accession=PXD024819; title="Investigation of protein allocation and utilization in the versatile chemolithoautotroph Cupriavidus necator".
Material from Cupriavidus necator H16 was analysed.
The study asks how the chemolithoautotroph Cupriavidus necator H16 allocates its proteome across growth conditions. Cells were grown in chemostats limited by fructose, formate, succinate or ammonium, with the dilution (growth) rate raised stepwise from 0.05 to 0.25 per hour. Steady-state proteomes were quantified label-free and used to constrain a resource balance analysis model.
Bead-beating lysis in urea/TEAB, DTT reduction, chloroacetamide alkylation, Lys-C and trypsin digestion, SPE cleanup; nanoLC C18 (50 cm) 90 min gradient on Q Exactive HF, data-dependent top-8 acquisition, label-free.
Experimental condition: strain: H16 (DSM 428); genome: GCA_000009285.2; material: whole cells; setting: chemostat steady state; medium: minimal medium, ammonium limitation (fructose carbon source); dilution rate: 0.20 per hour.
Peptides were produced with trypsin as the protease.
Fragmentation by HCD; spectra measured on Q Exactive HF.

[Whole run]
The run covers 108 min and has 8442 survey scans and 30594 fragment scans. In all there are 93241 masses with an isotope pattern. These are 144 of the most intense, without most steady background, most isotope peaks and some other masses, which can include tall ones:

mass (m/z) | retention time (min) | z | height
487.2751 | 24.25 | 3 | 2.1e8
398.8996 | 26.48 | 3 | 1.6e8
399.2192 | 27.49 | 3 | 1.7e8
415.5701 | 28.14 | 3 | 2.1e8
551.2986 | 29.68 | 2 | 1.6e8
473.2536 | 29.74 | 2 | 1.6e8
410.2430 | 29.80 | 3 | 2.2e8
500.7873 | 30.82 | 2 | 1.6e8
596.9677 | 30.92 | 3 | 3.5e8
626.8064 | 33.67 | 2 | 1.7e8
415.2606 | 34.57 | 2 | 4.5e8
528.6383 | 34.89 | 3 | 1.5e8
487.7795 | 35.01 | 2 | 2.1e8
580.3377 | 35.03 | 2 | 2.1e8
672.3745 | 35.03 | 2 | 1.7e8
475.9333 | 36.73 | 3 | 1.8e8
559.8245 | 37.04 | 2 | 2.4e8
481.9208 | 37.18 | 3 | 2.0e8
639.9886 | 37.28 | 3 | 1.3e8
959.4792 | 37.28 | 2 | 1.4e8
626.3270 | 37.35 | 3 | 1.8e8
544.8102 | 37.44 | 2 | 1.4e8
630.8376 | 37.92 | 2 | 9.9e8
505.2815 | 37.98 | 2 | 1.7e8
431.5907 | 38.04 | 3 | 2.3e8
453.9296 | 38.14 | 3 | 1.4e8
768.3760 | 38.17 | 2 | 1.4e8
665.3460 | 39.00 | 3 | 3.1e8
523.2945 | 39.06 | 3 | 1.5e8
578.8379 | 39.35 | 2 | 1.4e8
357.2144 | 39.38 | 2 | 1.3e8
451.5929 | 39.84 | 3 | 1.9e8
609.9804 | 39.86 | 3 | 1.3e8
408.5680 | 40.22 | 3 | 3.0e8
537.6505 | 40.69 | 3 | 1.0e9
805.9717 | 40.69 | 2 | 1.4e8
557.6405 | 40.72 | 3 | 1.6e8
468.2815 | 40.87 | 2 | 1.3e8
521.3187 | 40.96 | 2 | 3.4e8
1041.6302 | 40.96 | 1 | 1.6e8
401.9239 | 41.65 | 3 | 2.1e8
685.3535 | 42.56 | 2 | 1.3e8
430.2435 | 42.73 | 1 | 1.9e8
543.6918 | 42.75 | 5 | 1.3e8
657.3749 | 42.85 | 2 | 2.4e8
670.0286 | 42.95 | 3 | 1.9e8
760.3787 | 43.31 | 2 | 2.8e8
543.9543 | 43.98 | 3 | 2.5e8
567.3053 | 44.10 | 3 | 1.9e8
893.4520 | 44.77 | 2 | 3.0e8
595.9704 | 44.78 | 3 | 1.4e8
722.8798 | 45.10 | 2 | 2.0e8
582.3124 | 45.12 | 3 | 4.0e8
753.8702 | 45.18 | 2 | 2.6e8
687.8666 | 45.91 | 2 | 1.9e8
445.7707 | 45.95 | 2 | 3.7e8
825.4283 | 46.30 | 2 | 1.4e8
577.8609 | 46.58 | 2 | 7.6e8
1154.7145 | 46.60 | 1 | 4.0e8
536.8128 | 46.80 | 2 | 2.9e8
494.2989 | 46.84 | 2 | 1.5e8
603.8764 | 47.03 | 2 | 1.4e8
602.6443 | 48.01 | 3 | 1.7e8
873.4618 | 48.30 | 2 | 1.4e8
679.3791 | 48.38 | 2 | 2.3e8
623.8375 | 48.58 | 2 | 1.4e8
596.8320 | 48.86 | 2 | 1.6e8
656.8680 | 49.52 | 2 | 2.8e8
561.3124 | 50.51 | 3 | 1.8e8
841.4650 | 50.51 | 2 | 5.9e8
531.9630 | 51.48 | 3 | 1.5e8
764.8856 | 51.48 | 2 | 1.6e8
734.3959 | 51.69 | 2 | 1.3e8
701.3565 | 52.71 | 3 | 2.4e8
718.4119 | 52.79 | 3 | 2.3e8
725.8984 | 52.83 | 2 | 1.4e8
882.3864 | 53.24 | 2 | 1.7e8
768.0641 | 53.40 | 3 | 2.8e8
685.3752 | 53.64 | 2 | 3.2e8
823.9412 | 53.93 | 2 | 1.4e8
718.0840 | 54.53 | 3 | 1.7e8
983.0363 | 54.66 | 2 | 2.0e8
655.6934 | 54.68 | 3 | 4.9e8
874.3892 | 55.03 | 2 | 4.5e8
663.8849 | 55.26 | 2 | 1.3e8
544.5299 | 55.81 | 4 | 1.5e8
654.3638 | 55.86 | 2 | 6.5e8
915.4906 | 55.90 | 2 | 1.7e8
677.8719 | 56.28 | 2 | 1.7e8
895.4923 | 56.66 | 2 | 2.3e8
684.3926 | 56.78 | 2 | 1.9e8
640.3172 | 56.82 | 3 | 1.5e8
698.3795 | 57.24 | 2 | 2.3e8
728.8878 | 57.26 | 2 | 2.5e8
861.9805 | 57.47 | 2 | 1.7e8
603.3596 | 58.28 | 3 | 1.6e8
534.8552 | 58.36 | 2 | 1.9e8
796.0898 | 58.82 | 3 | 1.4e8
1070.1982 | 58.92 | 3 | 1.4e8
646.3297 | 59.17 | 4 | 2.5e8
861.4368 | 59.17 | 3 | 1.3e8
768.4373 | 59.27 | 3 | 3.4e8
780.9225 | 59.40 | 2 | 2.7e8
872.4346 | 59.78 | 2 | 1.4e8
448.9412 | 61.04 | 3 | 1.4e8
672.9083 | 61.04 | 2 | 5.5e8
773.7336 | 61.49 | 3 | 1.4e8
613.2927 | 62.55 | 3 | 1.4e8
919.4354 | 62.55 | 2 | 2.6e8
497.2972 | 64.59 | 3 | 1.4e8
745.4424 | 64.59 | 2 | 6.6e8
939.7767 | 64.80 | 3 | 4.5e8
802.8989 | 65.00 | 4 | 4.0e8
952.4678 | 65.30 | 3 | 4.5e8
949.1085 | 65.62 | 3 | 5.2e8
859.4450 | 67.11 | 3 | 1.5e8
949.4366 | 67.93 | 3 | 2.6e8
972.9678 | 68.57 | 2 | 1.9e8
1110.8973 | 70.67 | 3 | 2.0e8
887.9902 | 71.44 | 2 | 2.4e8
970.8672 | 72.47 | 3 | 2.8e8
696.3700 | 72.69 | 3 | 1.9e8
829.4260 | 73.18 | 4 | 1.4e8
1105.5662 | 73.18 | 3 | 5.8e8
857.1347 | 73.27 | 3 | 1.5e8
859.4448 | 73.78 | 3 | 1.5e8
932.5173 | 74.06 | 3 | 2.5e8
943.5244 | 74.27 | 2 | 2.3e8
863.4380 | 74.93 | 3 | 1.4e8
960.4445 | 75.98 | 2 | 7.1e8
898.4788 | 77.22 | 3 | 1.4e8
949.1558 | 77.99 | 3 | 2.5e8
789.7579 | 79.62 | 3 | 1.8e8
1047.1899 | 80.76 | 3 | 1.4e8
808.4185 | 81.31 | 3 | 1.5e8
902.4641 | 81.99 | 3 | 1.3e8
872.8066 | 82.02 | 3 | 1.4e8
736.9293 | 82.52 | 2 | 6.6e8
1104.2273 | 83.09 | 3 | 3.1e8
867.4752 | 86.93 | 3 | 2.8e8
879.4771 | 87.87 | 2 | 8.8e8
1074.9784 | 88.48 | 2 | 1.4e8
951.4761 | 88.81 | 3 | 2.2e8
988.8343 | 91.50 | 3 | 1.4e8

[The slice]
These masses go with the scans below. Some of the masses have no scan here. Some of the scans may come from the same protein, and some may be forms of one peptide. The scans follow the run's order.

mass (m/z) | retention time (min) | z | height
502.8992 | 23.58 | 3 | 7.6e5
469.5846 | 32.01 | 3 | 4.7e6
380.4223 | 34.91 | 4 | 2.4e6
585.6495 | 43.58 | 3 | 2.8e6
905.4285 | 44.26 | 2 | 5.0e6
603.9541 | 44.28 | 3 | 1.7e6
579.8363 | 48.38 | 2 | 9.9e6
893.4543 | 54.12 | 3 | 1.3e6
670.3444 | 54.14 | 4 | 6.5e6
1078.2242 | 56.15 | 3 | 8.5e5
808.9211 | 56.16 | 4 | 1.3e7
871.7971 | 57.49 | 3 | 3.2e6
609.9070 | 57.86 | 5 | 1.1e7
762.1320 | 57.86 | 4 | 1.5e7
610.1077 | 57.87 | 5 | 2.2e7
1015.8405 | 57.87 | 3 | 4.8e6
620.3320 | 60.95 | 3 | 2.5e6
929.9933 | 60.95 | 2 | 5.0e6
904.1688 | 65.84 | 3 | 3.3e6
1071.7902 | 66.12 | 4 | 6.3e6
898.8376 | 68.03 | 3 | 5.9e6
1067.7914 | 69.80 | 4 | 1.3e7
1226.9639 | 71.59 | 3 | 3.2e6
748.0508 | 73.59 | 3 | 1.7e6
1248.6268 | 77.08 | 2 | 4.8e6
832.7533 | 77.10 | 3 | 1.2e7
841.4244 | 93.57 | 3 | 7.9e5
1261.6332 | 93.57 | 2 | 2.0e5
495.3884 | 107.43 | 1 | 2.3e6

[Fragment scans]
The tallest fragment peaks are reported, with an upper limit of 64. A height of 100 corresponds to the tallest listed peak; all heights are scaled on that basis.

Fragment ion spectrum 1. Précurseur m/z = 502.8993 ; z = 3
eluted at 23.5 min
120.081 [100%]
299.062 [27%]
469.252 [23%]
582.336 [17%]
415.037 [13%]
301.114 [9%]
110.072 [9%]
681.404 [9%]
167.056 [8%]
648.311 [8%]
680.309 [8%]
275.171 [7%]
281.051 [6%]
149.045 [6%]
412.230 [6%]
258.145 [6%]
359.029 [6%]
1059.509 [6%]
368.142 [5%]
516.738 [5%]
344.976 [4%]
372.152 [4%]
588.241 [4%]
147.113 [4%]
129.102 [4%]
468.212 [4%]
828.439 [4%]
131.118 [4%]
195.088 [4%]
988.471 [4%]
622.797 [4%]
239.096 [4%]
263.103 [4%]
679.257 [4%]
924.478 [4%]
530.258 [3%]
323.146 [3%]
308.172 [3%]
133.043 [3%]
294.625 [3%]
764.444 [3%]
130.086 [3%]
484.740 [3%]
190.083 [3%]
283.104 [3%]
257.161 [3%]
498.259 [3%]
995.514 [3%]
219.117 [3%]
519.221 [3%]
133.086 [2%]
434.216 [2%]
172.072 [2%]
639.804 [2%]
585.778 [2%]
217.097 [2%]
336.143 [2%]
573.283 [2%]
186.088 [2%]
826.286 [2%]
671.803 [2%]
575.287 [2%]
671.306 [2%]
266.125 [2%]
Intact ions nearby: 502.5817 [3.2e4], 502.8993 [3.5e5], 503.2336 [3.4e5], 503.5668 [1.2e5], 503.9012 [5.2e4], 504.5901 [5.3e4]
Ions assigned: H immonium = 110.072, F immonium = 120.081, y1-H2O+ = 129.102, y1-NH3+ = 130.086, C(cam) immonium = 133.043, y1+ = 147.113, internal GQ = 186.088, internal GH = 195.088, y2-H2O+ = 257.161, y2-NH3+ = 258.145, b2+ = 263.103, internal HQ = 266.125, y2+ = 275.171, internal N(deam)GQ = 301.114, internal IGH = 308.172, internal GHQ = 323.146, internal N(deam)GQA = 372.152, y3+ = 412.230, y4+ = 469.252, y9-CH4SO++ = 498.259, b5+ = 519.221, y9++ = 530.258, y5+ = 582.336, y10-NH3++ = 585.778, y11++ = 622.797, y12-CH4SO++ = 648.311, y12-NH3++ = 671.803, b6+ = 679.257, y12++ = 680.309, y6+ = 681.404, y7-CH4SO+ = 764.444, b7+ = 826.286, y7+ = 828.439, y8-CH4SO+ = 924.478, y8+ = 988.471, y9-CH4SO+ = 995.514, y9+ = 1059.509
Best match: FN(deam)GQAC(cam)M(ox)VIGHQK - 0.99
From: Acetyl-coenzyme A carboxylase carboxyl transferase subunit alpha (accA, Q0KCA7)

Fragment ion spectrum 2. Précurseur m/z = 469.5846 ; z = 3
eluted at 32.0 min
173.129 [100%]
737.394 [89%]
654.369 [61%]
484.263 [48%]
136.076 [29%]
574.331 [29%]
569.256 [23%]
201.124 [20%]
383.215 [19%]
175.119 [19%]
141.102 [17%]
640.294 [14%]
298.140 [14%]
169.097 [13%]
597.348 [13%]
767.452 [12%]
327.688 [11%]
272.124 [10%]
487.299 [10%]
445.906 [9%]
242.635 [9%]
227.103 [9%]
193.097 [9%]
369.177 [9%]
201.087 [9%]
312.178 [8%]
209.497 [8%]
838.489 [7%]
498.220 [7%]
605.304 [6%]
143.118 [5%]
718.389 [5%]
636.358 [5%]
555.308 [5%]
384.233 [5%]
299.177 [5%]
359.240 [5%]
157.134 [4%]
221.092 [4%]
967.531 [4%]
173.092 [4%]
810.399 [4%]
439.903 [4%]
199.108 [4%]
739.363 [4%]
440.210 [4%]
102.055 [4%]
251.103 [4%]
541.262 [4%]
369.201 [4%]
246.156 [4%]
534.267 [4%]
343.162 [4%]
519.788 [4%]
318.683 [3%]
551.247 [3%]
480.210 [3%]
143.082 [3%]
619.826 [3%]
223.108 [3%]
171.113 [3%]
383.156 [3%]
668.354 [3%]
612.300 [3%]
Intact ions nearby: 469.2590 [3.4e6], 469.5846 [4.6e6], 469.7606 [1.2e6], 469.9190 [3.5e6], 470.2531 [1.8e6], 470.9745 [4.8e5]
Ions assigned: E immonium = 102.055, a2+ = 141.102, internal AA = 143.082, internal LG-CO = 143.118, b2+ = 169.097, internal LG = 171.113, internal TA = 173.092, y1+ = 175.119, internal PE-CO = 199.108, internal EA = 201.087, internal PE = 227.103, y4++ = 242.635, internal EAA = 272.124, b3+ = 298.140, y5++ = 299.177, y2+ = 312.178, y6-H2O++ = 318.683, y6++ = 327.688, internal AAEA = 343.162, b4+ = 369.177, y3+ = 383.215, y7++ = 384.233, b5+ = 440.210, y13+++ = 445.906, y4+ = 484.263, internal PEAAE = 498.220, y10++ = 519.788, a6+ = 541.262, b6-H2O+ = 551.247, y11++ = 555.308, b6+ = 569.256, y5+ = 597.348, a7+ = 612.300, y12++ = 619.826, y6-H2O+ = 636.358, b7+ = 640.294, y6+ = 654.369, y13++ = 668.354, y7+ = 767.452, b9+ = 810.399, y8+ = 838.489, y9+ = 967.531
Best match: APEAAEALGLTAHR - 0.99
From: Acetyl-coenzyme A carboxylase carboxyl transferase subunit alpha (accA, Q0KCA7)
Probable second peptide in the scan: SIYSQLAR [z=2] - b2+ = 201.124, y2+ = 246.156, y3+ = 359.240, y4+ = 487.299, y5+ = 574.331, y6+ = 737.394

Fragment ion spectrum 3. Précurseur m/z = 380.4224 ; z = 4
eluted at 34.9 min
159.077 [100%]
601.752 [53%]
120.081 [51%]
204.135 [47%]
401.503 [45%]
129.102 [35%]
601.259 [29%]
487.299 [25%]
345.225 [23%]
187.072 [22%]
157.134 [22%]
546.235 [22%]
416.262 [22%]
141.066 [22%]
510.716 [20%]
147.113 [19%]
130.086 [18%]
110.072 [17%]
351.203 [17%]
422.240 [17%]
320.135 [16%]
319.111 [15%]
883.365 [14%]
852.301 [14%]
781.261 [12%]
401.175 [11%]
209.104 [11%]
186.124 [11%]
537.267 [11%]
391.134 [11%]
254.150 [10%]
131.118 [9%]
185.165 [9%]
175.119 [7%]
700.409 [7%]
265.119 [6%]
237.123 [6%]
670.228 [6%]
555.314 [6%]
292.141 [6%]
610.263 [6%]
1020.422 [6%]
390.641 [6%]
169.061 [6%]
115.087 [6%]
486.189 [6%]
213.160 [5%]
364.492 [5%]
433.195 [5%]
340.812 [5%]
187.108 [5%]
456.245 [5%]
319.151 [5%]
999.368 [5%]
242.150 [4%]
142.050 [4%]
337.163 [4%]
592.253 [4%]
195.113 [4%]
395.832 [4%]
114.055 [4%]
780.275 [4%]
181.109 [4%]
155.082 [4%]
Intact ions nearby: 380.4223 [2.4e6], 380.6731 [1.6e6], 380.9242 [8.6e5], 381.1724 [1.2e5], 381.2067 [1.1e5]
Ions assigned: no assignments
Best match: unknown

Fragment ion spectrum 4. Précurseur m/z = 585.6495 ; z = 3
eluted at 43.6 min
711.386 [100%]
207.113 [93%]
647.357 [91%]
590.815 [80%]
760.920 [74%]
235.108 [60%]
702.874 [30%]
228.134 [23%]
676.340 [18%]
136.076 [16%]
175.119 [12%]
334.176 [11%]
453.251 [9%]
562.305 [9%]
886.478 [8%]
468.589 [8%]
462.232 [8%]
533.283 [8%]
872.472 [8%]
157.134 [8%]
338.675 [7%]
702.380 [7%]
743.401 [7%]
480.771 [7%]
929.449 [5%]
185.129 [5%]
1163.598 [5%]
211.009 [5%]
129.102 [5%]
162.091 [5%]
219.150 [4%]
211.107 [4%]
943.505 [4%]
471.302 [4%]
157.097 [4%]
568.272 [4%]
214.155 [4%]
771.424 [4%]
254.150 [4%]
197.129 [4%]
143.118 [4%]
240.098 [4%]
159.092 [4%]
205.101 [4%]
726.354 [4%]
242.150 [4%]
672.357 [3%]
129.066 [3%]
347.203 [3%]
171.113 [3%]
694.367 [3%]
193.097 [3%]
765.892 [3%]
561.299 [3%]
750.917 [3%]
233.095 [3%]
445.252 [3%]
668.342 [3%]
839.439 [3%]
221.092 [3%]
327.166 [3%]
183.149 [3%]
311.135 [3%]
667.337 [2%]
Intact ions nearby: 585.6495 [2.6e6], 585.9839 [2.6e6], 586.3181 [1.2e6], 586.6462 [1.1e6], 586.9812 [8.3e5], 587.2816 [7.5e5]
Ions assigned: Y immonium = 136.076, internal LG-CO = 143.118, internal LG = 171.113, y1+ = 175.119, internal GY-CO = 193.097, a2+ = 207.113, internal QL-CO = 214.155, internal GY = 221.092, internal VQ = 228.134, b2+ = 235.108, internal QL = 242.150, b3+ = 334.176, y7++ = 445.252, b4+ = 462.232, y8++ = 480.771, y4+ = 533.283, y9++ = 562.305, y10++ = 590.815, y11++ = 647.357, y5-NH3+ = 672.357, y12-H2O++ = 702.380, y12-NH3++ = 702.874, y12++ = 711.386, y13++ = 760.920, y6-NH3+ = 771.424, y7-NH3+ = 872.472, y8-NH3+ = 943.505, y10-NH3+ = 1163.598
Best match: SFVQLGYATVRPNFR - 0.99
From: Alpha/beta hydrolase (H16_A0301, Q0KEW9)

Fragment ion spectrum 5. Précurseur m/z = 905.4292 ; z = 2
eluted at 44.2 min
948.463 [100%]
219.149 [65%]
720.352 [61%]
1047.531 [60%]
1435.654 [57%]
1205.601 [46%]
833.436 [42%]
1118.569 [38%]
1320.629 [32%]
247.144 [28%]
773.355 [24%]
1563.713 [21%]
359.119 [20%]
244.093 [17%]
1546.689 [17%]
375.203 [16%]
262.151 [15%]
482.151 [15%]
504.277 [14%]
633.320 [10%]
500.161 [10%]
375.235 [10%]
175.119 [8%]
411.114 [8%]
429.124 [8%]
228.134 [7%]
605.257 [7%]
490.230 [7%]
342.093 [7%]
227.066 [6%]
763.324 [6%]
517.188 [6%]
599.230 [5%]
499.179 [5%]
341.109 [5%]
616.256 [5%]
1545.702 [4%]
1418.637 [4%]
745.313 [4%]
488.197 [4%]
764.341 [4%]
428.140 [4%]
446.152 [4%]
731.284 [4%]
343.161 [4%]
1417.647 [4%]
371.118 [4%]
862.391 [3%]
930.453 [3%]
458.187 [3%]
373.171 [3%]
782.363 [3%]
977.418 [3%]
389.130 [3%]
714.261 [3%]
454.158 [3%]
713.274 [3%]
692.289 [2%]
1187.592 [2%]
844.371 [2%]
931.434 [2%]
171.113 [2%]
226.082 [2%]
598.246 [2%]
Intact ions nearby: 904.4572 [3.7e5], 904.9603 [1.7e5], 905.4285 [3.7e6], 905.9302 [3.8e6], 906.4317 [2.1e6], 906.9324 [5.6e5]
Ions assigned: internal AV = 171.113, y1+ = 175.119, a2+ = 219.149, internal VQ = 228.134, internal QD = 244.093, b2+ = 247.144, y2+ = 262.151, internal VQD = 343.161, internal QDD = 359.119, internal DSAV = 373.171, b3+ = 375.203, y3+ = 375.235, internal DDSA = 389.130, internal QDDS = 446.152, internal VQDD = 458.187, b4+ = 490.230, y4+ = 504.277, b5+ = 605.257, y5+ = 633.320, b6+ = 692.289, y6+ = 720.352, b7-H2O+ = 745.313, b7+ = 763.324, y14-H2O++ = 773.355, y14++ = 782.363, y7+ = 833.436, b8+ = 862.391, y8-H2O+ = 930.453, y8-NH3+ = 931.434, y8+ = 948.463, b9+ = 977.418, y9+ = 1047.531, y10+ = 1118.569, y11-H2O+ = 1187.592, y11+ = 1205.601, y12+ = 1320.629, y13-H2O+ = 1417.647, y13-NH3+ = 1418.637, y13+ = 1435.654, y14-H2O+ = 1545.702, y14-NH3+ = 1546.689, y14+ = 1563.713
Best match: FVQDDSAVDISEEISR - 0.99
From: Acetyl-coenzyme A carboxylase carboxyl transferase subunit alpha (accA, Q0KCA7)

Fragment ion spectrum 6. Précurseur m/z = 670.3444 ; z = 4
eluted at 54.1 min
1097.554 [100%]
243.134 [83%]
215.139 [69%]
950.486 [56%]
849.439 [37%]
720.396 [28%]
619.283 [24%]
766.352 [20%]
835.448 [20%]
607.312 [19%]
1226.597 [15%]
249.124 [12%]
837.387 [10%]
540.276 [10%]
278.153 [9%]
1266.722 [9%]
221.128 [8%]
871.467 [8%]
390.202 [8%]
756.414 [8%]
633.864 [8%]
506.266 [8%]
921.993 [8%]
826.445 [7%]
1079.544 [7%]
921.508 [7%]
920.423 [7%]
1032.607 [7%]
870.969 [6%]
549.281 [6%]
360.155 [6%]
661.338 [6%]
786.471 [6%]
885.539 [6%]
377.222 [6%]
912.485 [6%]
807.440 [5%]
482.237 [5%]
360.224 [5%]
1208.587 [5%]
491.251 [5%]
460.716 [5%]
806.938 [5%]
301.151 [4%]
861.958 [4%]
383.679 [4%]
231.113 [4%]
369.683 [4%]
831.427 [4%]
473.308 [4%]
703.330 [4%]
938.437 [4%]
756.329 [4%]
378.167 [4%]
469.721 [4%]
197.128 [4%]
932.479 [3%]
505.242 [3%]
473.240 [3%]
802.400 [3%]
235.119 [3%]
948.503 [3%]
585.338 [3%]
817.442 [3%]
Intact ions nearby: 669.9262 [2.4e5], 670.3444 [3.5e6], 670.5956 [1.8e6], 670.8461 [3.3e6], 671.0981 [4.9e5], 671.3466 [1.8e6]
Ions assigned: b3+ = 301.151, y3+ = 360.224, b7++ = 383.679, b9-H2O++ = 460.716, b9++ = 469.721, y4+ = 473.308, b5+ = 505.242, y10++ = 585.338, b6+ = 619.283, y11++ = 633.864, y14++ = 756.414, b7+ = 766.352, y7+ = 786.471, y15++ = 806.938, y15++ isotope = 807.440, y16-H2O++ = 826.445, y16++ = 835.448, b8+ = 837.387, y17-H2O++ = 861.958, y17++ = 870.969, y17++ isotope = 871.467, y8+ = 885.539, y18-H2O++ = 912.485, b9-H2O+ = 920.423, b9+ = 938.437, y19-NH3++ = 948.503, y9+ = 1032.607, b24-NH3++ = 1208.587, y11+ = 1266.722
Best match: KGN(deam)GFNFATAGTGSTPHFVAEILNVK - 0.90
From: Probable extra-cytoplasmic solute receptor (H16_B2001, Q0JZP1)

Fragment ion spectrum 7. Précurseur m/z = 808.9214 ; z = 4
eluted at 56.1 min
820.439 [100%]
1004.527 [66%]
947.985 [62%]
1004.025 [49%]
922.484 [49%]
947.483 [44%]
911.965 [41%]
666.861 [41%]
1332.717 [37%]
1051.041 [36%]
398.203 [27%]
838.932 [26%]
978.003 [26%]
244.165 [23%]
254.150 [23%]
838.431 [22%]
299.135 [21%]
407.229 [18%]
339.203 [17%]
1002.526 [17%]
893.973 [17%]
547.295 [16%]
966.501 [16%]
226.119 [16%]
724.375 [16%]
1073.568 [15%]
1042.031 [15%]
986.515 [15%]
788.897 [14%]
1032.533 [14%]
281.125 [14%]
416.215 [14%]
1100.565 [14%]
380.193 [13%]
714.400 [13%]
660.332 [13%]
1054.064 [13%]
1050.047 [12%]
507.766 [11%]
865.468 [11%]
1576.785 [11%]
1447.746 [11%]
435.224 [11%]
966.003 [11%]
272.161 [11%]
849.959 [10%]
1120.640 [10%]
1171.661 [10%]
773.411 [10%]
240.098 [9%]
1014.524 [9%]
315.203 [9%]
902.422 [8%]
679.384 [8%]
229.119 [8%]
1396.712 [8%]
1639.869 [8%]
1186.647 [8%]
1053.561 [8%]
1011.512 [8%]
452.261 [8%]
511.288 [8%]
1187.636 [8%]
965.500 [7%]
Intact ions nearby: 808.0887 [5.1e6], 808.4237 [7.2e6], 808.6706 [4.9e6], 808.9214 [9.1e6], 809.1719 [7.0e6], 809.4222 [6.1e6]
Ions assigned: internal PQ = 226.119, internal VE = 229.119, y2+ = 244.165, b3-H2O+ = 254.150, b3+ = 272.161, y3+ = 315.203, internal PQL = 339.203, a4+ = 407.229, b4+ = 435.224, y4+ = 452.261, y15+++ = 547.295, b6+ = 660.332, y7+ = 679.384, y13++ = 714.400, y15++ = 820.439, y8+ = 865.468, y16++ = 893.973, y17++ = 922.484, y18-NH3++ = 978.003, y18++ = 986.515, y9+ = 1002.526, b10-H2O+ = 1014.524, b10+ = 1032.533, y19-H2O++ = 1042.031, y19++ = 1051.041, y10+ = 1073.568, y20++ = 1100.565, y11+ = 1186.647, y15+ = 1639.869
Best match: ISAYPQLSTAVEQGFPDLQIAHWAGVHAPK via the M+1 peak - 0.99
From: Probable extra-cytoplasmic solute receptor (H16_B2001, Q0JZP1)

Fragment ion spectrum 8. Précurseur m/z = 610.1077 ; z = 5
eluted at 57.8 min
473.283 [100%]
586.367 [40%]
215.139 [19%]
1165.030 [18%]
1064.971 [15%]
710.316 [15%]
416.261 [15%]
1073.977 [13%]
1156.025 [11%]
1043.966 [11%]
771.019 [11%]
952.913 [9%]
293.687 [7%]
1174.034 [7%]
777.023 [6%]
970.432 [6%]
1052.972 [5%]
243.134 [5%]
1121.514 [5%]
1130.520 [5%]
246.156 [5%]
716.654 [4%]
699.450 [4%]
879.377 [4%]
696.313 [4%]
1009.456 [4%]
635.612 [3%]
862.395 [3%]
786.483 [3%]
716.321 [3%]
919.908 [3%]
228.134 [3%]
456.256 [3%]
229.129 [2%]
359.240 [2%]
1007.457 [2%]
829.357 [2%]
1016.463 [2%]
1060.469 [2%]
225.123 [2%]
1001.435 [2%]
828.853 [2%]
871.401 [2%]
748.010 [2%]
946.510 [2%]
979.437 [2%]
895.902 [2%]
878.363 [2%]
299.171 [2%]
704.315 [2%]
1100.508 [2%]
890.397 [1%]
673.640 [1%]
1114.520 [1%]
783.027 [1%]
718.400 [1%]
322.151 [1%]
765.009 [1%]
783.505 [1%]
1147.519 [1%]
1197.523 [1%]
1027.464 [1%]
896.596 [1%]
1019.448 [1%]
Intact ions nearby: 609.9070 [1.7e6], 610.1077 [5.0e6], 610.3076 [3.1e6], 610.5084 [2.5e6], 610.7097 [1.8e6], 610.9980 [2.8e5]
Ions assigned: a2+ = 215.139, b2-H2O+ = 225.123, internal IGG = 228.134, y2-NH3+ = 229.129, b2+ = 243.134, y2+ = 246.156, y6++ = 293.687, internal GGLA = 299.171, y3+ = 359.240, y4+ = 416.261, y5-NH3+ = 456.256, y5+ = 473.283, y6+ = 586.367, y7+ = 699.450, b18+++ = 716.321, b18+++ isotope = 716.654, b20+++ = 783.027, y8+ = 786.483, b7+ = 890.397, b8-H2O+ = 1001.435, b17-H2O++ = 1007.457, b17++ = 1016.463, b8+ = 1019.448, b18-H2O++ = 1064.971, b18++ = 1073.977, b9-H2O+ = 1114.520, b19-H2O++ = 1121.514, b19++ = 1130.520, b20-H2O++ = 1165.030, b20++ = 1174.034
Best match: EIFTDFHELHGDRTFADDLSIIGGLAR via the M+1 peak - 0.90
From: Acetyl-coenzyme A carboxylase carboxyl transferase subunit alpha (accA, Q0KCA7)

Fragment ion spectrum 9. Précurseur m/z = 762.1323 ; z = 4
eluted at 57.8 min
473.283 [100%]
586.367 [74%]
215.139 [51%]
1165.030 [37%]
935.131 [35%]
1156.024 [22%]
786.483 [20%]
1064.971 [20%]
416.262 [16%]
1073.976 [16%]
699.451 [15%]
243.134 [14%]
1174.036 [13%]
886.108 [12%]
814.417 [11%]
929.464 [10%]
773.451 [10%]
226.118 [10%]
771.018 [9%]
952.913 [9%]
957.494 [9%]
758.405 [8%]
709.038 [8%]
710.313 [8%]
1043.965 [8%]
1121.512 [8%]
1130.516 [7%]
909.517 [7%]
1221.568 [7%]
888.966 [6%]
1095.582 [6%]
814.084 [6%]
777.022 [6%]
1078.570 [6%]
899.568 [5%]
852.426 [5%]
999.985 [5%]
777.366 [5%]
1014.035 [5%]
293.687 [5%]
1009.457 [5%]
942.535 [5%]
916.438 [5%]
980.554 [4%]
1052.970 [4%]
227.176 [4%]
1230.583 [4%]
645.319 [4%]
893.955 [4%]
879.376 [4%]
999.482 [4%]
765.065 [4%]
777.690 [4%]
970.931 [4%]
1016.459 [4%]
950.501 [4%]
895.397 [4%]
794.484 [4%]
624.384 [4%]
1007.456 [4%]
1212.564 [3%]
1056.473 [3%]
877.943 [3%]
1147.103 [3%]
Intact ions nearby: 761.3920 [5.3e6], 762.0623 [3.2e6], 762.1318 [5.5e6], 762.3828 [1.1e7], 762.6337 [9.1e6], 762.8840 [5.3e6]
Ions assigned: a2+ = 215.139, internal II = 227.176, b2+ = 243.134, y6++ = 293.687, y4+ = 416.262, y5+ = 473.283, y6+ = 586.367, y7+ = 699.451, y21+++ = 765.065, y8+ = 786.483, y22+++ = 814.084, y22+++ isotope = 814.417, y23+++ = 852.426, y24+++ = 886.108, y17++ = 888.966, y9+ = 899.568, y25+++ = 935.131, y18++ = 957.494, b17-H2O++ = 1007.456, y19++ = 1014.035, b17++ = 1016.459, b18-H2O++ = 1064.971, b18++ = 1073.976, b19-H2O++ = 1121.512, b19++ = 1130.516, b20-H2O++ = 1165.030, b20++ = 1174.036, b21-H2O++ = 1221.568, b21++ = 1230.583
Best match: EIFTDFHELHGDRTFADDLSIIGGLAR - 0.99
From: Acetyl-coenzyme A carboxylase carboxyl transferase subunit alpha (accA, Q0KCA7)

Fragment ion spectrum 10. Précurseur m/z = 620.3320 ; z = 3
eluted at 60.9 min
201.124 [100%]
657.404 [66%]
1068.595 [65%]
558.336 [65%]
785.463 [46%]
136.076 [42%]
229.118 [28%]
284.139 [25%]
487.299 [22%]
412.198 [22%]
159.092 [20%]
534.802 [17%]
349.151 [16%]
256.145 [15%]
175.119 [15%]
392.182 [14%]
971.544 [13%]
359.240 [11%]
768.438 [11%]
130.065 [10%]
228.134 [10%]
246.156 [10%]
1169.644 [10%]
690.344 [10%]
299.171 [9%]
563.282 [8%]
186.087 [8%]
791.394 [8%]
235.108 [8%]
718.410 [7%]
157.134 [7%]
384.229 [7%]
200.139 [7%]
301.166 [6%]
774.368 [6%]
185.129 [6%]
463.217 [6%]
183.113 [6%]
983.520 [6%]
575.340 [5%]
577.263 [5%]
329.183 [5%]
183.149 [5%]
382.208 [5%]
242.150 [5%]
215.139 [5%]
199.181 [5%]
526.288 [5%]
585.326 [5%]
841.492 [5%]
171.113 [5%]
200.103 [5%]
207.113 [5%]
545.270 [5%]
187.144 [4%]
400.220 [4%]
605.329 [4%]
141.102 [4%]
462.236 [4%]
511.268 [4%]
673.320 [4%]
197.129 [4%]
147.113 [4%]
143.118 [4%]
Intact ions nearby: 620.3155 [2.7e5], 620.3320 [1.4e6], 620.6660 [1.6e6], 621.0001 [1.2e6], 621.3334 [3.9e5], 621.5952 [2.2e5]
Ions assigned: Y immonium = 136.076, internal VA-CO = 143.118, internal IA-CO = 157.134, W immonium = 159.092, internal VA = 171.113, y1+ = 175.119, internal IA = 185.129, internal AN = 186.087, internal LT-CO = 187.144, internal LT-H2O = 197.129, internal AQ = 200.103, internal NL-CO = 200.139, a2+ = 201.124, internal YA-CO = 207.113, internal LT = 215.139, internal NL = 228.134, b2+ = 229.118, internal YA = 235.108, internal QI = 242.150, y2+ = 246.156, internal PW-CO = 256.145, internal PW = 284.139, internal ANL = 299.171, internal NLT = 329.183, internal YAN = 349.151, y3+ = 359.240, b3+ = 392.182, internal ANLT = 400.220, internal PWQ = 412.198, internal IYAN = 462.236, b4+ = 463.217, y4+ = 487.299, internal PWQV = 511.268, y9-NH3++ = 526.288, y9++ = 534.802, y5+ = 558.336, b5+ = 577.263, y10++ = 585.326, y6+ = 657.404, b6-NH3+ = 673.320, b6+ = 690.344, y7-NH3+ = 768.438, b7-NH3+ = 774.368, y7+ = 785.463, b7+ = 791.394, y8+ = 971.544, y9+ = 1068.595, y10+ = 1169.644
Best match: DIYANLTPWQVAQIAR - 0.99
From: Acetyl-coenzyme A carboxylase carboxyl transferase subunit alpha (accA, Q0KCA7)

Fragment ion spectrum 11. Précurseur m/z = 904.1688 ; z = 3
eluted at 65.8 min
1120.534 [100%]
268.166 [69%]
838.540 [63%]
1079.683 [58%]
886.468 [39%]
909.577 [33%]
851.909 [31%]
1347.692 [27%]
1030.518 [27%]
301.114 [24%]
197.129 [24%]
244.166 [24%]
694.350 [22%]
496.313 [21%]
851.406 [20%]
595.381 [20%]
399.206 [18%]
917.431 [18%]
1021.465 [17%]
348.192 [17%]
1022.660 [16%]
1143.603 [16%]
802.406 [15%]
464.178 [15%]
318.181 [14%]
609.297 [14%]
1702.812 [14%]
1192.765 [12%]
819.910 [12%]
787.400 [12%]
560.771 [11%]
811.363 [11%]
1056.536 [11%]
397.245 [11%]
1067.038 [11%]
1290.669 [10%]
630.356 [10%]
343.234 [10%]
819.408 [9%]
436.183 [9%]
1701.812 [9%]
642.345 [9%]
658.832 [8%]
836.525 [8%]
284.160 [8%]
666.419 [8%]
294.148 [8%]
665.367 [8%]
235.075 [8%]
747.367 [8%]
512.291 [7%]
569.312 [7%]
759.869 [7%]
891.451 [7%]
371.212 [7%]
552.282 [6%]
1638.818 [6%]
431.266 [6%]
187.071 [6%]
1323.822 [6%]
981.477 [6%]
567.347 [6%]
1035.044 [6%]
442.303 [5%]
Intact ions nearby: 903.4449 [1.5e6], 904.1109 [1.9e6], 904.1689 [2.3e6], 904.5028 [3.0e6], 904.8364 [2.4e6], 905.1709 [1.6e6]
Ions assigned: b2+ = 235.075, y2+ = 244.166, internal PVA = 268.166, internal PSV = 284.160, y3+ = 343.234, internal PSVI = 397.245, internal PVAM = 399.206, y4+ = 442.303, internal PSVIV = 496.313, internal PVAMI = 512.291, b10++ = 560.771, internal PVAMIG = 569.312, internal PSVIVV = 595.381, b11++ = 609.297, b12++ = 658.832, b13++ = 694.350, b14++ = 759.869, y8+ = 838.540, y9+ = 909.577, b9+ = 1021.465, y10+ = 1022.660, b10-CH4SO+ = 1056.536, y11+ = 1079.683, b10+ = 1120.534, y12+ = 1192.765
Best match: SM(ox)PFKDDALVPVAMIGLAPSVIVVPK - 0.99
From: Probable extra-cytoplasmic solute receptor (H16_B2001, Q0JZP1)

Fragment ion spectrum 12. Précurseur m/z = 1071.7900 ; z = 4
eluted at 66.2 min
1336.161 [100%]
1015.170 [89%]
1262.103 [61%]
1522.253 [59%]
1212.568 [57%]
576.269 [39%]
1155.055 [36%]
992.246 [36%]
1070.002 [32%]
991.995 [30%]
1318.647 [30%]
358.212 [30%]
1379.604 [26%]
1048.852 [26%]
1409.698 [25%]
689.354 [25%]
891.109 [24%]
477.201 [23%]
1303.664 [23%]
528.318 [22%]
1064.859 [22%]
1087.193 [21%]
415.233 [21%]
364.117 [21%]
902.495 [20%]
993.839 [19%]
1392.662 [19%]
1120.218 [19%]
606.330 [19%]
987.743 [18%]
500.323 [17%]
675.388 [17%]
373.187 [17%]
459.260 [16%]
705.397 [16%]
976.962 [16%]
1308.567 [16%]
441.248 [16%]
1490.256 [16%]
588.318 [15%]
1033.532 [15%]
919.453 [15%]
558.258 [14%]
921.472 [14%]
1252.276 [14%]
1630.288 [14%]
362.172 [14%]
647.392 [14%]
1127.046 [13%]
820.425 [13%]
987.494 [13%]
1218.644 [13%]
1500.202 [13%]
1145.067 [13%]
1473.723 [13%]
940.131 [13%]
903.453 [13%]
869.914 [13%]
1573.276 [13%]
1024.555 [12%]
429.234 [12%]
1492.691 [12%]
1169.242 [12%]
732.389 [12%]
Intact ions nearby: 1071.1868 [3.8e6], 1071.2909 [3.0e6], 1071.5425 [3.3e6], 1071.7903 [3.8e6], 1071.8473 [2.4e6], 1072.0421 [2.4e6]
Ions assigned: internal PIF = 358.212, internal FVD = 362.172, internal PGAF = 373.187, b4+ = 415.233, internal PIFT = 459.260, a5+ = 500.323, b5+ = 528.318, internal PIFTF = 606.330, a6+ = 647.392, b6+ = 675.388, internal PIFTFV = 705.397, y25+++ = 891.109, y26+++ = 940.131, y29+++ = 1015.170, y9+ = 1024.555, y30+++ = 1048.852, y31+++ = 1087.193, y32+++ = 1120.218, y21++ = 1145.067, y33+++ = 1169.242, y25++ = 1336.161, y26++ = 1409.698, y28++ = 1473.723, y29-CH4SO++ = 1490.256, y29++ = 1522.253, y31++ = 1630.288
Best match: FGLPIFTFVDTPGAFPGIDAEERGQSEAIGHNLYVM(ox)AGLK via the M+3 peak - 0.90
From: Acetyl-coenzyme A carboxylase carboxyl transferase subunit alpha (accA, Q0KCA7)

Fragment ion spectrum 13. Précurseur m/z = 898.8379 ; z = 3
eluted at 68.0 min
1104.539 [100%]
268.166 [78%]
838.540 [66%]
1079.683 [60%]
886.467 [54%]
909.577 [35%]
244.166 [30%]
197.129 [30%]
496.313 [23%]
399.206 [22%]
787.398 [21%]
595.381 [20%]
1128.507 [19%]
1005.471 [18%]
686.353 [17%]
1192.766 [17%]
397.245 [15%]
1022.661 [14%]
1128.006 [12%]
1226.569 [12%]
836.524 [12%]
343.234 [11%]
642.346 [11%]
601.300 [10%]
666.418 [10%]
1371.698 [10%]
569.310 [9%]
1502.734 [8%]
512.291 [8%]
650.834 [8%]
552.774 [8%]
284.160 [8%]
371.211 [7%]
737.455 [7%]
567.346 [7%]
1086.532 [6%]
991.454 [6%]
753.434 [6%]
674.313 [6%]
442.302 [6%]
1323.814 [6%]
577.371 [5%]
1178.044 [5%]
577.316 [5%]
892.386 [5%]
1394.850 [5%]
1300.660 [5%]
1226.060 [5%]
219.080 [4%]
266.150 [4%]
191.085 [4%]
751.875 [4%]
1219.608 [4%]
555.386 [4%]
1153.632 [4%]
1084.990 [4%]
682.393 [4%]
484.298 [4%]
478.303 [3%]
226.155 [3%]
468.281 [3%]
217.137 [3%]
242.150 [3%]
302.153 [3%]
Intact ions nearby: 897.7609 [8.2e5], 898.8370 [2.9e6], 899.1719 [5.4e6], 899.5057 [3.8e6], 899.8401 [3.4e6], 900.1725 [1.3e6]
Relative to scan 11, this peptide measures about 15.99 Da lighter. Shared peaks include scan 11's y2+, y3+, y4+, y8+, y9+, y10+, y11+ and y12+. Shifted by that mass, divided by the ion's charge: scan 11's b2+ to 219.080, b9+ to 1005.471, b10+ to 1104.539, b10++ to 552.774, b11++ to 601.300.
Ions assigned: a2+ = 191.085, internal VP = 197.129, b2+ = 219.080, y2-H2O+ = 226.155, internal GLA = 242.150, y2+ = 244.166, internal PSV-H2O = 266.150, internal PVA = 268.166, internal PSV = 284.160, internal VAM = 302.153, y3+ = 343.234, internal PSVI = 397.245, internal PVAM = 399.206, y4+ = 442.302, internal PSVIV = 496.313, internal PVAMI = 512.291, b10++ = 552.774, y5+ = 555.386, internal PVAMIG = 569.310, internal PSVIVV = 595.381, b11++ = 601.300, b12++ = 650.834, internal PFKDDA = 674.313, b13++ = 686.353, b14++ = 751.875, y8+ = 838.540, b8+ = 892.386, y9+ = 909.577, b9+ = 1005.471, y10+ = 1022.661, y11+ = 1079.683, b10-H2O+ = 1086.532, b10+ = 1104.539, y12+ = 1192.766, b12+ = 1300.660, y13+ = 1323.814, b13+ = 1371.698, y14+ = 1394.850, b14+ = 1502.734
Best match: SMPFKDDALVPVAMIGLAPSVIVVPK - 0.99
From: Probable extra-cytoplasmic solute receptor (H16_B2001, Q0JZP1)

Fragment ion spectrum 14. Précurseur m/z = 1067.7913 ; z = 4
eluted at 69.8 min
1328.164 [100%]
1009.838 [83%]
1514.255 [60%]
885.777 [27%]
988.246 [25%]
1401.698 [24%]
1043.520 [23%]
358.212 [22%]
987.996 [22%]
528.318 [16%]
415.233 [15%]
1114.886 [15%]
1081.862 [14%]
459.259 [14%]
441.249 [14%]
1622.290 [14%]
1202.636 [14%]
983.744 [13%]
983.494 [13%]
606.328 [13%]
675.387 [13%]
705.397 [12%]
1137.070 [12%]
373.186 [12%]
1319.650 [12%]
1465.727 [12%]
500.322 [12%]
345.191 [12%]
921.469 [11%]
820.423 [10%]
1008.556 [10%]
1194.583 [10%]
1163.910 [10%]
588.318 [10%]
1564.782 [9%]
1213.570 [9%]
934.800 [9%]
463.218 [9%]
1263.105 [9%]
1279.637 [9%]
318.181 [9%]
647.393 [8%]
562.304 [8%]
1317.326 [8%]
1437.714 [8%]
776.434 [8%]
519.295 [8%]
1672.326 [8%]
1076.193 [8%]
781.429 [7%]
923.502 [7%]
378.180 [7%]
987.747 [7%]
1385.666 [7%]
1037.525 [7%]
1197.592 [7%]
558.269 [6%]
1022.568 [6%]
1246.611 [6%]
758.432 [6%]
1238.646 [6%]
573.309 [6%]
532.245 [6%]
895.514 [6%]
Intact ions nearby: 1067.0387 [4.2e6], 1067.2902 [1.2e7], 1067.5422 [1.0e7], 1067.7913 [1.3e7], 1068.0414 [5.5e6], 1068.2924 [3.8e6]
Ions assigned: b3+ = 318.181, internal PIF = 358.212, internal PGAF = 373.186, b4+ = 415.233, internal PIFT = 459.259, internal TFVD = 463.218, a5+ = 500.322, y5+ = 519.295, b5+ = 528.318, y10++ = 573.309, internal PIFTF = 606.328, a6+ = 647.393, b6+ = 675.387, internal PIFTFV = 705.397, b7+ = 776.434, y7+ = 781.429, y25+++ = 885.777, a8+ = 895.514, b8+ = 923.502, y26+++ = 934.800, y37++++ = 987.747, y37++++ isotope = 987.996, y37++++ 2nd isotope = 988.246, y9+ = 1008.556, y29+++ = 1009.838, b9+ = 1022.568, y30+++ = 1043.520, y31+++ = 1081.862, y32+++ = 1114.886, y21++ = 1137.070, y33+++ = 1163.910, y22++ = 1194.583, y34+++ = 1197.592, y11+ = 1202.636, b11+ = 1238.646, y35+++ = 1246.611, y24++ = 1279.637, y25-NH3++ = 1319.650, y25++ = 1328.164, y26++ = 1401.698, y28++ = 1465.727, y29++ = 1514.255, y30++ = 1564.782, y31++ = 1622.290
Best match: FGLPIFTFVDTPGAFPGIDAEERGQSEAIGHNLYVMAGLK via the M+3 peak - 0.99
From: Acetyl-coenzyme A carboxylase carboxyl transferase subunit alpha (accA, Q0KCA7)

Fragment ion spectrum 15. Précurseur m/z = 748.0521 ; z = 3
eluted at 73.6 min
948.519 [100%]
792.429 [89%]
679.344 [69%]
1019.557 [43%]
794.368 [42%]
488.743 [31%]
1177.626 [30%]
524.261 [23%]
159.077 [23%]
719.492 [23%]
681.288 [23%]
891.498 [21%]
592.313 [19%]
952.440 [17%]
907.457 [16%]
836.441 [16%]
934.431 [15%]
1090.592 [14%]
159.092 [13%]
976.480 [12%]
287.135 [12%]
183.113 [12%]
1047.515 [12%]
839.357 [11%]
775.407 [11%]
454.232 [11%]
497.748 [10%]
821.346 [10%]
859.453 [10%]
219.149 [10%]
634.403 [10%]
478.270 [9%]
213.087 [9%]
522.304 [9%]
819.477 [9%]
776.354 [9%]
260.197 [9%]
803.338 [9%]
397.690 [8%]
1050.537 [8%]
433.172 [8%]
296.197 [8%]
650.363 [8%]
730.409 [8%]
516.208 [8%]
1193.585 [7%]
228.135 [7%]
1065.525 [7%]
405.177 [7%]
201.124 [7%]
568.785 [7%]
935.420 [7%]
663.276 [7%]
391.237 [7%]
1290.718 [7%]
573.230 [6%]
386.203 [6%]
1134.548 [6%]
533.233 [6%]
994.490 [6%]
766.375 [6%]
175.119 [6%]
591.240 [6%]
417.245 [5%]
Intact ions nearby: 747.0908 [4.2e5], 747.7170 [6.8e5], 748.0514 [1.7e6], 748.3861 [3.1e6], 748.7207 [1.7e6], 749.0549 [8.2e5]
Ions assigned: b2+ = 159.077, internal IS-H2O = 183.113, internal IS = 201.124, internal PD = 213.087, a3+ = 228.135, y2+ = 260.197, internal SAAG = 287.135, y3+ = 391.237, internal PDGY = 433.172, y4+ = 478.270, b6-H2O+ = 573.230, b6+ = 591.240, y5+ = 592.313, y6+ = 679.344, internal PDGYTF = 681.288, y7-NH3+ = 775.407, y7+ = 792.429, b8-H2O+ = 821.346, b8+ = 839.357, y8+ = 891.498, b9-H2O+ = 934.431, y9+ = 948.519, b9+ = 952.440, y10+ = 1019.557, b10-H2O+ = 1047.515, b10+ = 1065.525, y11+ = 1090.592, b11-H2O+ = 1134.548, y12+ = 1177.626, y13+ = 1290.718
Best match: SAPDGYTFLISAAGVISNSMIK - 0.99
From: Probable extra-cytoplasmic solute receptor (H16_B2001, Q0JZP1)

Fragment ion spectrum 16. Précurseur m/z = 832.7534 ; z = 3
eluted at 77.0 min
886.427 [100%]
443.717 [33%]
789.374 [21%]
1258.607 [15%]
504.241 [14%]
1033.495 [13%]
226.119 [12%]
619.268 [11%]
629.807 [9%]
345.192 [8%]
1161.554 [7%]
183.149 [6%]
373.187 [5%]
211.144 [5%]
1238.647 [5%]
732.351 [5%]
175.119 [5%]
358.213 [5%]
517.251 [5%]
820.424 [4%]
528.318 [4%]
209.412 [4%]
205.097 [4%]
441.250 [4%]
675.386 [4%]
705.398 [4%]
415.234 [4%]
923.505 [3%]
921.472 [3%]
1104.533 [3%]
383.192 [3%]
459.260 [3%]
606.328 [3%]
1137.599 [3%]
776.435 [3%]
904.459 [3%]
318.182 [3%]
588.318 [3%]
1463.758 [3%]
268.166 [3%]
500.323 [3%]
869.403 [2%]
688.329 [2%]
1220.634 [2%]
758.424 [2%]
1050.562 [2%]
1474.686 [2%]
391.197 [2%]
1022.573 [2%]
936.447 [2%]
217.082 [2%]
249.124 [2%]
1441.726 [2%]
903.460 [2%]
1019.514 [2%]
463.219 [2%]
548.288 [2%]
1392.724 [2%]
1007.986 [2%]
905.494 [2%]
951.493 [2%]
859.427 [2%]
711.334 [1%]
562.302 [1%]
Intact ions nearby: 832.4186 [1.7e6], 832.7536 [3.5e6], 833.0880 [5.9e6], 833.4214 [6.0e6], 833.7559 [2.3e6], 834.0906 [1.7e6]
Ions assigned: y1+ = 175.119, internal LP-CO = 183.149, b2+ = 205.097, internal LP = 211.144, internal DT = 217.082, internal PGA = 226.119, internal FT = 249.124, internal GLP = 268.166, b3+ = 318.182, internal PIF = 358.213, internal PGAF = 373.187, internal PGID = 383.192, b4+ = 415.234, y8++ = 443.717, internal PIFT = 459.260, internal TFVD = 463.219, a5+ = 500.323, y4+ = 504.241, y9++ = 517.251, b5+ = 528.318, internal PIFTF = 606.328, y5+ = 619.268, y12++ = 629.807, b6+ = 675.386, internal PIFTFV = 705.398, y6+ = 732.351, b7-H2O+ = 758.424, b7+ = 776.435, y7+ = 789.374, y8-NH3+ = 869.403, y8+ = 886.427, b8-H2O+ = 905.494, b8+ = 923.505, b9+ = 1022.573, y9+ = 1033.495, y10+ = 1104.533, b10+ = 1137.599, y11+ = 1161.554, b11-H2O+ = 1220.634, b11+ = 1238.647, y12+ = 1258.607, b13+ = 1392.724, b14+ = 1463.758, y14+ = 1474.686
Best match: FGLPIFTFVDTPGAFPGIDAEER - 0.99
From: Acetyl-coenzyme A carboxylase carboxyl transferase subunit alpha (accA, Q0KCA7)

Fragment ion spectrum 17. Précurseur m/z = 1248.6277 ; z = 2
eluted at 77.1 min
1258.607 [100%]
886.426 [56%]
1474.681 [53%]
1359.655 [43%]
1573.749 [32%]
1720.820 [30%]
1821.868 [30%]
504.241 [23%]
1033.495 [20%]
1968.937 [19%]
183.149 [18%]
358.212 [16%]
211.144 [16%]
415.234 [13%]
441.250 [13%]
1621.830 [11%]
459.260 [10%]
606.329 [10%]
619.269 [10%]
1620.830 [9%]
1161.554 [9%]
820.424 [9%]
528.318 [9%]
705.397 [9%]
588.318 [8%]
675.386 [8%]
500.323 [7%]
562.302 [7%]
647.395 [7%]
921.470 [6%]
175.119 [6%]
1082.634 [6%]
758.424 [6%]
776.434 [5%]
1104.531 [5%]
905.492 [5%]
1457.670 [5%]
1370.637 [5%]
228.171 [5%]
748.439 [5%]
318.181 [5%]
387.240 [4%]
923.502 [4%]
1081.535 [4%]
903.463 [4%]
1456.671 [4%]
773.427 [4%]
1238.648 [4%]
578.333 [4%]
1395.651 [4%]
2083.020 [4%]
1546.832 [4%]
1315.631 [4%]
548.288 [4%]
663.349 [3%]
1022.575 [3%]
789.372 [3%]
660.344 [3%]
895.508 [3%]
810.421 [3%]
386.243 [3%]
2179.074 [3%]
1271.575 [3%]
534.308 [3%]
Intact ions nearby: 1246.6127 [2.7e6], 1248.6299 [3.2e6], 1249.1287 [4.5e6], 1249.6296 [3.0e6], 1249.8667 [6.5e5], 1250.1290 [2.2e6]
The same neutral mass as scan 16, at another charge and at about the same time. Shared peaks include scan 16's y5+, y7+, y8+, y9+, y10+, y11+, y12+ and y14+.
Ions assigned: y1+ = 175.119, internal LP-CO = 183.149, internal LP = 211.144, b3+ = 318.181, internal PIF = 358.212, a4+ = 387.240, b4+ = 415.234, internal PIFT = 459.260, a5+ = 500.323, y4+ = 504.241, b5+ = 528.318, internal PIFTF = 606.329, y5+ = 619.269, a6+ = 647.395, b6+ = 675.386, internal PIFTFV = 705.397, a7+ = 748.439, b7-H2O+ = 758.424, b7+ = 776.434, y7+ = 789.372, y8+ = 886.426, a8+ = 895.508, b8-H2O+ = 905.492, b8+ = 923.502, b9+ = 1022.575, y9+ = 1033.495, y20-NH3++ = 1081.535, y10+ = 1104.531, y11+ = 1161.554, b11+ = 1238.648, y12+ = 1258.607, y13+ = 1359.655, y14-H2O+ = 1456.671, y14-H2O+ isotope = 1457.670, y14+ = 1474.681, y15+ = 1573.749, y16+ = 1720.820, y17+ = 1821.868, y18+ = 1968.937, y20+ = 2179.074
Best match: FGLPIFTFVDTPGAFPGIDAEER - 0.99
From: Acetyl-coenzyme A carboxylase carboxyl transferase subunit alpha (accA, Q0KCA7)

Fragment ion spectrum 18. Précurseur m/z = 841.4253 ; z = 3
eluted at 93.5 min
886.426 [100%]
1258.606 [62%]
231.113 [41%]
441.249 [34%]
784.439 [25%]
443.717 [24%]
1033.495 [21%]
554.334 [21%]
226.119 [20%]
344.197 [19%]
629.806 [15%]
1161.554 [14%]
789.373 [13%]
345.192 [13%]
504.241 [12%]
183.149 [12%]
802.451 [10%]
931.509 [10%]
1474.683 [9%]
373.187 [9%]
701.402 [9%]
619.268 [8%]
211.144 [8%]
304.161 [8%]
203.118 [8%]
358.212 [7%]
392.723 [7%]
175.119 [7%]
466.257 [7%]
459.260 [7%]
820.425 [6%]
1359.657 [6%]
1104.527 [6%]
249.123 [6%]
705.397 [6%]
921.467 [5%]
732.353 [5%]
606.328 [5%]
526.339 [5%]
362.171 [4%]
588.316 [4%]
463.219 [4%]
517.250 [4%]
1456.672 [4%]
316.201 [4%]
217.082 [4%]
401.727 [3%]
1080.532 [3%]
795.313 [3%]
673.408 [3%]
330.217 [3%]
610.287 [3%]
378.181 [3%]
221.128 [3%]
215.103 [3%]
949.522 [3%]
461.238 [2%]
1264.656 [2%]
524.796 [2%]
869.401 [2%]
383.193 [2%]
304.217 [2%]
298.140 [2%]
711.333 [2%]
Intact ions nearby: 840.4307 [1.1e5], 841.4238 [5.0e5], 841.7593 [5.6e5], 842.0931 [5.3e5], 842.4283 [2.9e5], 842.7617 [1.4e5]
Relative to scan 17, this peptide measures about 26.01 Da heavier. Recurring here: scan 17's y7+, y8+, y9+, y10+, y11+, y12+, y13+ and y14+. Moved by the same mass: scan 17's b3+ to 344.197, b4+ to 441.249, b5+ to 554.334, b6+ to 701.402, b7+ to 802.451.
Ions assigned: y1+ = 175.119, internal LP-CO = 183.149, a2+ = 203.118, internal LP = 211.144, internal VD = 215.103, internal DT = 217.082, internal FT-CO = 221.128, internal PGA = 226.119, b2+ = 231.113, internal FT = 249.123, y2+ = 304.161, a3+ = 316.201, b3+ = 344.197, internal PIF = 358.212, internal FVD = 362.171, internal PGAF = 373.187, internal PGID = 383.193, b4+ = 441.249, y8++ = 443.717, internal PIFT = 459.260, internal TFVD = 463.219, y4+ = 504.241, y9++ = 517.250, a5+ = 526.339, b5+ = 554.334, internal PIFTF = 606.328, y5+ = 619.268, y12++ = 629.806, a6+ = 673.408, b6+ = 701.402, internal PIFTFV = 705.397, y6+ = 732.353, b7-H2O+ = 784.439, y7+ = 789.373, b7+ = 802.451, y8-NH3+ = 869.401, y8+ = 886.426, b8-H2O+ = 931.509, b8+ = 949.522, y9+ = 1033.495, y10+ = 1104.527, y11+ = 1161.554, y12+ = 1258.606, b11+ = 1264.656, y13+ = 1359.657, y14-H2O+ = 1456.672, y14+ = 1474.683
Best match: (+26)-FGLPIFTFVDTPGAFPGIDAEER - 0.90
From: Acetyl-coenzyme A carboxylase carboxyl transferase subunit alpha (accA, Q0KCA7)

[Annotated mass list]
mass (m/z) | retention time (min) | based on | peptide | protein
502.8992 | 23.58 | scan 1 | FN(deam)GQAC(cam)M(ox)VIGHQK | accA
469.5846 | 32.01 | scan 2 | APEAAEALGLTAHR | accA
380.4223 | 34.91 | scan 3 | no label | -
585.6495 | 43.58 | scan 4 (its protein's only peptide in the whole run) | SFVQLGYATVRPNFR | Alpha/beta hydrolase (Q0KEW9) (rests on one peptide)
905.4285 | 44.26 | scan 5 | FVQDDSAVDISEEISR | accA
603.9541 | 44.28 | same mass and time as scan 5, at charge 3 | FVQDDSAVDISEEISR | accA
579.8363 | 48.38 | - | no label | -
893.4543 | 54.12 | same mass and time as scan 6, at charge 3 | KGN(deam)GFNFATAGTGSTPHFVAEILNVK | Probable extra-cytoplasmic solute receptor (Q0JZP1)
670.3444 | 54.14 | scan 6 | KGN(deam)GFNFATAGTGSTPHFVAEILNVK | Probable extra-cytoplasmic solute receptor (Q0JZP1)
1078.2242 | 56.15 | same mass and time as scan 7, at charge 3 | ISAYPQLSTAVEQGFPDLQIAHWAGVHAPK via the M+1 peak | Probable extra-cytoplasmic solute receptor (Q0JZP1)
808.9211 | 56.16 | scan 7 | ISAYPQLSTAVEQGFPDLQIAHWAGVHAPK via the M+1 peak | Probable extra-cytoplasmic solute receptor (Q0JZP1)
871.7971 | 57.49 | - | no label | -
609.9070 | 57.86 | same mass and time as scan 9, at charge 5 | EIFTDFHELHGDRTFADDLSIIGGLAR | accA
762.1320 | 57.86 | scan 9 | EIFTDFHELHGDRTFADDLSIIGGLAR | accA
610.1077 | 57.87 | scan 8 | EIFTDFHELHGDRTFADDLSIIGGLAR via the M+1 peak | accA
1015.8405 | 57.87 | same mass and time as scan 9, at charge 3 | EIFTDFHELHGDRTFADDLSIIGGLAR | accA
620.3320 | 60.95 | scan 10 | DIYANLTPWQVAQIAR | accA
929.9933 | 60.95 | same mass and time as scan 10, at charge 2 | DIYANLTPWQVAQIAR | accA
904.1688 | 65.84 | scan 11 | SM(ox)PFKDDALVPVAMIGLAPSVIVVPK | Probable extra-cytoplasmic solute receptor (Q0JZP1)
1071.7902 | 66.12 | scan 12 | FGLPIFTFVDTPGAFPGIDAEERGQSEAIGHNLYVM(ox)AGLK via the M+3 peak | accA
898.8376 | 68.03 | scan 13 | SMPFKDDALVPVAMIGLAPSVIVVPK | Probable extra-cytoplasmic solute receptor (Q0JZP1)
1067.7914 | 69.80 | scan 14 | FGLPIFTFVDTPGAFPGIDAEERGQSEAIGHNLYVMAGLK via the M+3 peak | accA
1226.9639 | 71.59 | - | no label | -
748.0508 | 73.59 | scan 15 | SAPDGYTFLISAAGVISNSMIK | Probable extra-cytoplasmic solute receptor (Q0JZP1)
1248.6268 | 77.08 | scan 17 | FGLPIFTFVDTPGAFPGIDAEER | accA
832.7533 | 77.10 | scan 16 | FGLPIFTFVDTPGAFPGIDAEER | accA
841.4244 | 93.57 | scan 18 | (+26)-FGLPIFTFVDTPGAFPGIDAEER | accA
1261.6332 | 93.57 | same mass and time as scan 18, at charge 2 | (+26)-FGLPIFTFVDTPGAFPGIDAEER | accA
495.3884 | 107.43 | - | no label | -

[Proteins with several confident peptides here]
- Scans 1, 2, 5, 8, 9, 10, 12, 14, 16, 17 and 18: 7 peptides of Acetyl-coenzyme A carboxylase carboxyl transferase subunit alpha (accA, Q0KCA7). These scans cover residues 24-39, 50-65, 78-117, 150-189 and 241-254 of its 323 residues.
- Scans 6, 7, 11, 13 and 15: 4 peptides of Probable extra-cytoplasmic solute receptor (H16_B2001, Q0JZP1). These scans cover residues 85-106, 108-133, 149-174 and 230-259 of its 324 residues.